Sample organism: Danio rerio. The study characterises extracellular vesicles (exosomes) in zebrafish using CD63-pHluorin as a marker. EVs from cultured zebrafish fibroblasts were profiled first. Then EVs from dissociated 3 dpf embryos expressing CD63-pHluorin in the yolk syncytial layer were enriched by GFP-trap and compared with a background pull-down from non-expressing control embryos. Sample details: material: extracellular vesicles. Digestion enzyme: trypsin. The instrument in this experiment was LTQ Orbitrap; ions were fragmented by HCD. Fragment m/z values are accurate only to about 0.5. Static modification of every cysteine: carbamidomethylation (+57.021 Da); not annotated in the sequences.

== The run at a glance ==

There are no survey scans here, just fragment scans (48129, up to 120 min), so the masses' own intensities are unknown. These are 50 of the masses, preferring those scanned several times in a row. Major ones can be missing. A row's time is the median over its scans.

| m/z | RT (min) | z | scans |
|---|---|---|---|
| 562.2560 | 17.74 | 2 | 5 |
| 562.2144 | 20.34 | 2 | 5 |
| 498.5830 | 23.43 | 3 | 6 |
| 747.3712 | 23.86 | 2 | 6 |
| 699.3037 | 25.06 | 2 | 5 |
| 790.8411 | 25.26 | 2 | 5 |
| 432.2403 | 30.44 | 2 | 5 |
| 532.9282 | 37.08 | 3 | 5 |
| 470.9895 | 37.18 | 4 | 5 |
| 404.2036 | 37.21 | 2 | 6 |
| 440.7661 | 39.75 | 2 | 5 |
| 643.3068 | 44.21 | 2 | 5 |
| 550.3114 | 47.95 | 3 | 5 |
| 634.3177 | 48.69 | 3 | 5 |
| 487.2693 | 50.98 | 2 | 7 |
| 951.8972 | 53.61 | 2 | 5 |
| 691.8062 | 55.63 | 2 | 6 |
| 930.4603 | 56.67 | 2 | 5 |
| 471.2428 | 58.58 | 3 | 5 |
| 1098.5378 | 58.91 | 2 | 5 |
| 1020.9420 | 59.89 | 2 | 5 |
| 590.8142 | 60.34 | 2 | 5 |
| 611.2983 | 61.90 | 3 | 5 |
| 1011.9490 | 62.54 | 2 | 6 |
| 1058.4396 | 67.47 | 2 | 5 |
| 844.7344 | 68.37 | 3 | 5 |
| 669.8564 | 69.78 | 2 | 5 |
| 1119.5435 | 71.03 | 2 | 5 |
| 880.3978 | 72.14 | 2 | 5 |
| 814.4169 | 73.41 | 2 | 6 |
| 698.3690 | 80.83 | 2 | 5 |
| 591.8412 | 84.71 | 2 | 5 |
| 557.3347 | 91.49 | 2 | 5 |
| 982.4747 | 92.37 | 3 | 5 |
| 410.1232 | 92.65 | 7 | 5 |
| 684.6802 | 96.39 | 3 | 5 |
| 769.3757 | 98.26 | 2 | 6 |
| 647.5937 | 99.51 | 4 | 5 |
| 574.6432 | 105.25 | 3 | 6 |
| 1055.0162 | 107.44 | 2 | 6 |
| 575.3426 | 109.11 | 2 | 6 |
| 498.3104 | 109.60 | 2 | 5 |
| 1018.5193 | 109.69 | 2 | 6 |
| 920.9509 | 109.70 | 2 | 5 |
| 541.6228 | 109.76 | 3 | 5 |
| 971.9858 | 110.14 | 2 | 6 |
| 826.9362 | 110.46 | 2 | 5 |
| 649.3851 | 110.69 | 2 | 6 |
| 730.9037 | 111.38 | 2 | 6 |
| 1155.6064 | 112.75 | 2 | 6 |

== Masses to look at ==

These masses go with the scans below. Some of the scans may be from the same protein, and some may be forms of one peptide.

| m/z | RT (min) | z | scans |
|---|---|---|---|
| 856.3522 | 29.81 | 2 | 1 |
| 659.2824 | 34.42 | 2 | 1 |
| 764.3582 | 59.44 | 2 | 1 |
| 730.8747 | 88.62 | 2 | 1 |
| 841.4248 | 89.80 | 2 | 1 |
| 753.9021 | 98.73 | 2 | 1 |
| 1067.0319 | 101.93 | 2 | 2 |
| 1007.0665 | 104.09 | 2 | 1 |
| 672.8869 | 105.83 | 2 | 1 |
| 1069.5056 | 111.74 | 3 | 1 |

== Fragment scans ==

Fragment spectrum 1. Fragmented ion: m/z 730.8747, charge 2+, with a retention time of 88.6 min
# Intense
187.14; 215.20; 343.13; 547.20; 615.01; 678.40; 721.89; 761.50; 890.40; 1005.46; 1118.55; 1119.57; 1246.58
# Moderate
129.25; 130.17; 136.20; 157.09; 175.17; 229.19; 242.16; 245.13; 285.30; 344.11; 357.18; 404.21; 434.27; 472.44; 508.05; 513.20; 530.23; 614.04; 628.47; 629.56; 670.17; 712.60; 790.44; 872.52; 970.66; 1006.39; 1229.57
Proposed sequence: TLQLDEDVLCVR [99%]
Fragment annotation: 157.09 -> y1-H2O, 175.17 -> y1, 187.14 -> a2, 215.20 -> b2, 343.13 -> b3, 434.27 -> y3, 530.23 -> y4-NH3, 547.20 -> y4, 628.47 -> y5-H2O, 721.89 -> p-H2O(2+), 761.50 -> y6, 872.52 -> y7-H2O, 890.40 -> y7, 1005.46 -> y8, 1006.39 -> y8 isotope, 1118.55 -> y9, 1119.57 -> y9 isotope, 1229.57 -> y10-NH3, 1246.58 -> y10

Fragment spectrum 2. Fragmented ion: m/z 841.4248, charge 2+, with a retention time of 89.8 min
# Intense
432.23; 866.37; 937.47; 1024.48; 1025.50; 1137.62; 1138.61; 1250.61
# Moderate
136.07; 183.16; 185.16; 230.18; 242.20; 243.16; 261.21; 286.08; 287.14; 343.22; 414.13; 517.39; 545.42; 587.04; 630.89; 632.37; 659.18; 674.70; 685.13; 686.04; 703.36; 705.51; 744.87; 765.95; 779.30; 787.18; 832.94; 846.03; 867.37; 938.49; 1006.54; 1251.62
Proposed sequence: DSTQILSASFDQTIR [99%]
Fragment annotation: 185.16 -> b2-H2O, 286.08 -> b3-H2O, 414.13 -> b4-H2O, 432.23 -> b4, 517.39 -> y4, 545.42 -> b5, 632.37 -> y5, 779.30 -> y6, 866.37 -> y7, 867.37 -> y7 isotope, 937.47 -> y8, 938.49 -> y8 isotope, 1006.54 -> y9-H2O, 1024.48 -> y9, 1025.50 -> y9 isotope, 1137.62 -> y10, 1138.61 -> y10 isotope, 1250.61 -> y11, 1251.62 -> y11 isotope

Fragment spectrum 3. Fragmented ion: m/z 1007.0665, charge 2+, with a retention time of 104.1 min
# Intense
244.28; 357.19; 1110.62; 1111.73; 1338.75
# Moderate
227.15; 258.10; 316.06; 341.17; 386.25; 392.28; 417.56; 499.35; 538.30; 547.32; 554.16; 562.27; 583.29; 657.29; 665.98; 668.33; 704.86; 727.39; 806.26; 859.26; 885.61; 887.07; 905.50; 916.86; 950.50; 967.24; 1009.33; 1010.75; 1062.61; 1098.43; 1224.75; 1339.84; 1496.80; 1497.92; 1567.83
Proposed sequence: SLGTSAGTDITVNNVILLPK [90%]
Fragment annotation: 244.28 -> y2, 258.10 -> b3, 341.17 -> b4-H2O, 357.19 -> y3, 583.29 -> y5, 657.29 -> b8-H2O, 1110.62 -> y10, 1111.73 -> y10 isotope, 1338.75 -> y12, 1339.84 -> y12 isotope, 1496.80 -> y14, 1567.83 -> y15

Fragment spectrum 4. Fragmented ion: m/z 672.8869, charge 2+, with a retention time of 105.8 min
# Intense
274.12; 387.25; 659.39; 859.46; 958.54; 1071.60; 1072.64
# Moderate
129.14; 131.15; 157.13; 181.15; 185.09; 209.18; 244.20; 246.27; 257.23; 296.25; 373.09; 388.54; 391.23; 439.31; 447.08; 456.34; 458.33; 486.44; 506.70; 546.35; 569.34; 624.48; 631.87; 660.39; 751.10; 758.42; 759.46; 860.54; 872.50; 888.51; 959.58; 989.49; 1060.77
Proposed sequence: LCLVTVLVNSAR [99%]
Fragment annotation: 157.13 -> y1-H2O, 246.27 -> y2, 274.12 -> b2, 387.25 -> b3, 447.08 -> y4, 458.33 -> a4, 546.35 -> y5, 569.34 -> b5-H2O, 659.39 -> y6, 660.39 -> y6 isotope, 758.42 -> y7, 859.46 -> y8, 860.54 -> y8 isotope, 958.54 -> y9, 959.58 -> y9 isotope, 1071.60 -> y10, 1072.64 -> y10 isotope

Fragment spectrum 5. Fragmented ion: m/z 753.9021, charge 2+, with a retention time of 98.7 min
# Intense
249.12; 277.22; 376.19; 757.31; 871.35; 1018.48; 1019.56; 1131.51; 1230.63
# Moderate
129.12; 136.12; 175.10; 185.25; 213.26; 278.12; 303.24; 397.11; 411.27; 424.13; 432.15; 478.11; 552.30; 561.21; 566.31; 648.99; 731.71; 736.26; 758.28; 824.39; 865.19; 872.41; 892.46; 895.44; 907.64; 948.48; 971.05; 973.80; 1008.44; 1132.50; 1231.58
Proposed sequence: YLVLFNPVEQER [99%]
Fragment annotation: 175.10 -> y1, 249.12 -> a2, 277.22 -> b2, 376.19 -> b3, 432.15 -> y3, 561.21 -> y4, 566.31 -> y9(2+), 757.31 -> y6, 758.28 -> y6 isotope, 871.35 -> y7, 872.41 -> y7 isotope, 1018.48 -> y8, 1019.56 -> y8 isotope, 1131.51 -> y9, 1132.50 -> y9 isotope, 1230.63 -> y10, 1231.58 -> y10 isotope

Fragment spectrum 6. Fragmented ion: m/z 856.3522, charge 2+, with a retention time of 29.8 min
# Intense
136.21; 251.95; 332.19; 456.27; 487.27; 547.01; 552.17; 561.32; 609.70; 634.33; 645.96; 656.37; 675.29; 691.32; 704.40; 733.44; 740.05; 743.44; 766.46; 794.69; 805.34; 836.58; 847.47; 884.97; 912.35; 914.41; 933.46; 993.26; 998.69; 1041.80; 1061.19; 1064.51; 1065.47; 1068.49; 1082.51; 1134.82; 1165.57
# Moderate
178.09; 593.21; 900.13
Proposed sequence: TDDNTTMQNGGECLR [95%]
Fragment annotation: 332.19 -> b3, 634.33 -> y5, 691.32 -> y6, 805.34 -> y7, 847.47 -> p-H2O(2+), 933.46 -> y8, 1064.51 -> y9, 1165.57 -> y10

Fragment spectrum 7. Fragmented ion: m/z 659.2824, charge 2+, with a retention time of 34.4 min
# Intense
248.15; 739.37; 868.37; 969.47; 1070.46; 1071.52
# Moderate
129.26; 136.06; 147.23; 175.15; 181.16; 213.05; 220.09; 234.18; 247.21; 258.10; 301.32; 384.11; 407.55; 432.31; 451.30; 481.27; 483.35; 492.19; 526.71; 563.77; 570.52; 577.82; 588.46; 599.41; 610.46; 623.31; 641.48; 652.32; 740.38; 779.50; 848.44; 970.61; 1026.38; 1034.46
Proposed sequence: SCTTESCAFVR [99%]
Fragment annotation: 175.15 -> y1, 220.09 -> a2, 248.15 -> b2, 432.31 -> b4-H2O, 492.19 -> y4, 652.32 -> y5, 739.37 -> y6, 740.38 -> y6 isotope, 868.37 -> y7, 969.47 -> y8, 970.61 -> y8 isotope, 1026.38 -> b9-H2O, 1070.46 -> y9, 1071.52 -> y9 isotope

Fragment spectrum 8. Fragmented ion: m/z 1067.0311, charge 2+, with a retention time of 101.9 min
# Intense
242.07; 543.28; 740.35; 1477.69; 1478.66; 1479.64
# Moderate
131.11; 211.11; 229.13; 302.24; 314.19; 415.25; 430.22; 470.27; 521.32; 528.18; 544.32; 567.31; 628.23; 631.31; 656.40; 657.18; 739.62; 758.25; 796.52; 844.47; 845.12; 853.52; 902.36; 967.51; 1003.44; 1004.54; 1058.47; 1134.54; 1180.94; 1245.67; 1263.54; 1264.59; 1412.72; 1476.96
Proposed sequence: LQWDIPEECQTVISSSLK [90%]
Fragment annotation: 242.07 -> b2, 521.32 -> y5, 543.28 -> b4, 544.32 -> b4 isotope, 656.40 -> b5, 739.62 -> y13(2+), 844.47 -> y15-H2O(2+), 853.52 -> y15(2+), 1477.69 -> y13, 1478.66 -> y13 isotope

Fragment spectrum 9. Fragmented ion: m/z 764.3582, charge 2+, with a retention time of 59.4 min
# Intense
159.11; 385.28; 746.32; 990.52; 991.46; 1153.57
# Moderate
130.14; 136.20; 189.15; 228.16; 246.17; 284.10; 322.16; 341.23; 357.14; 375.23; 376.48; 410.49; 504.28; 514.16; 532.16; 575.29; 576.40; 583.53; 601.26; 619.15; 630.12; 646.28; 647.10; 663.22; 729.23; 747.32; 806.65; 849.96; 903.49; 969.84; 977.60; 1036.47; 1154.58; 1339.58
Proposed sequence: TSWYSEQASIEAR [99%]
Fragment annotation: 136.20 -> imm. Y, 159.11 -> imm. W, 189.15 -> b2, 228.16 -> y2-H2O, 246.17 -> y2, 357.14 -> b3-H2O, 375.23 -> y3 or b3, 575.29 -> y5, 646.28 -> y6, 903.49 -> y8, 990.52 -> y9, 991.46 -> y9 isotope, 1153.57 -> y10, 1154.58 -> y10 isotope, 1339.58 -> y11

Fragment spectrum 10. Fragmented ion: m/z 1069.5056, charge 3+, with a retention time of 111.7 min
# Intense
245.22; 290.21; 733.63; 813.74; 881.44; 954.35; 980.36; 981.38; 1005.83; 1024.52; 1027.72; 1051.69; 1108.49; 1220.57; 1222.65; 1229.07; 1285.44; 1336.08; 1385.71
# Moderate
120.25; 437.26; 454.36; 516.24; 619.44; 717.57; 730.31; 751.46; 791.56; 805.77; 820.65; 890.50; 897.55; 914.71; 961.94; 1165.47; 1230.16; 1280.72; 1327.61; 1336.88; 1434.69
Proposed sequence: AAFFVTLDDSEQRYEPDN[Deamidated]PIQSLDSYGK [55%] or AAFFVTLDDSEQRYEPDNPIQ[Deamidated]SLDSYGK [25%]
Fragment annotation, assuming the first: 120.25 -> imm. F, 290.21 -> b3, 437.26 -> b4, 454.36 -> y4, 619.44 -> b6-H2O, 751.46 -> y7-H2O, 897.55 -> y8, 980.36 -> b9, 1005.83 -> y17(2+), 1222.65 -> y11, 1229.07 -> y21(2+), 1285.44 -> y22(2+), 1336.08 -> y23(2+), 1385.71 -> y24(2+), 1434.69 -> y13

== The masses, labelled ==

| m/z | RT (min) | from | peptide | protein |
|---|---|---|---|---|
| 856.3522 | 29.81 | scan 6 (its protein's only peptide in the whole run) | TDDNTTMQNGGECLR | ipo9 (rests on one peptide) |
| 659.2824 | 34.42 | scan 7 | SCTTESCAFVR | a variant or close relative of cpt1ab |
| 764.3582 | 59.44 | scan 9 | TSWYSEQASIEAR | ctbp1l |
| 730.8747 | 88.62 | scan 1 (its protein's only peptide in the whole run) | TLQLDEDVLCVR | wdr3 (rests on one peptide) |
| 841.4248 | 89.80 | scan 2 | DSTQILSASFDQTIR | smu1 |
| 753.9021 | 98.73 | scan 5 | YLVLFNPVEQER | man2a2 |
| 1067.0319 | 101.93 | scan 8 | LQWDIPEECQTVISSSLK | cpt1ab |
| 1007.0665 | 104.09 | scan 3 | SLGTSAGTDITVNNVILLPK | smu1 |
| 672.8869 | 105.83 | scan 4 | LCLVTVLVNSAR | man2a2 |
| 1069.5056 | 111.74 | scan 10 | AAFFVTLDDSEQRYEPDN[Deamidated]PIQSLDSYGK (uncertain) | cpt1ab |

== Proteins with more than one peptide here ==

- Scans 2 and 3: 2 peptides of WD40 repeat-containing protein SMU1 (smu1, Q7ZVA0). These scans cover residues 318-332 and 389-408 of its 513 residues.
- Scans 4 and 5: 2 peptides of Alpha-mannosidase 2x isoform X1 (man2a2, A0AC58IXE3). These scans cover residues 649-672 of its 1177 residues.
- Scans 7, 8 and 10: 3 peptides of carnitine O-palmitoyltransferase (cpt1ab, A0A8M9PEG9) or of its close relatives.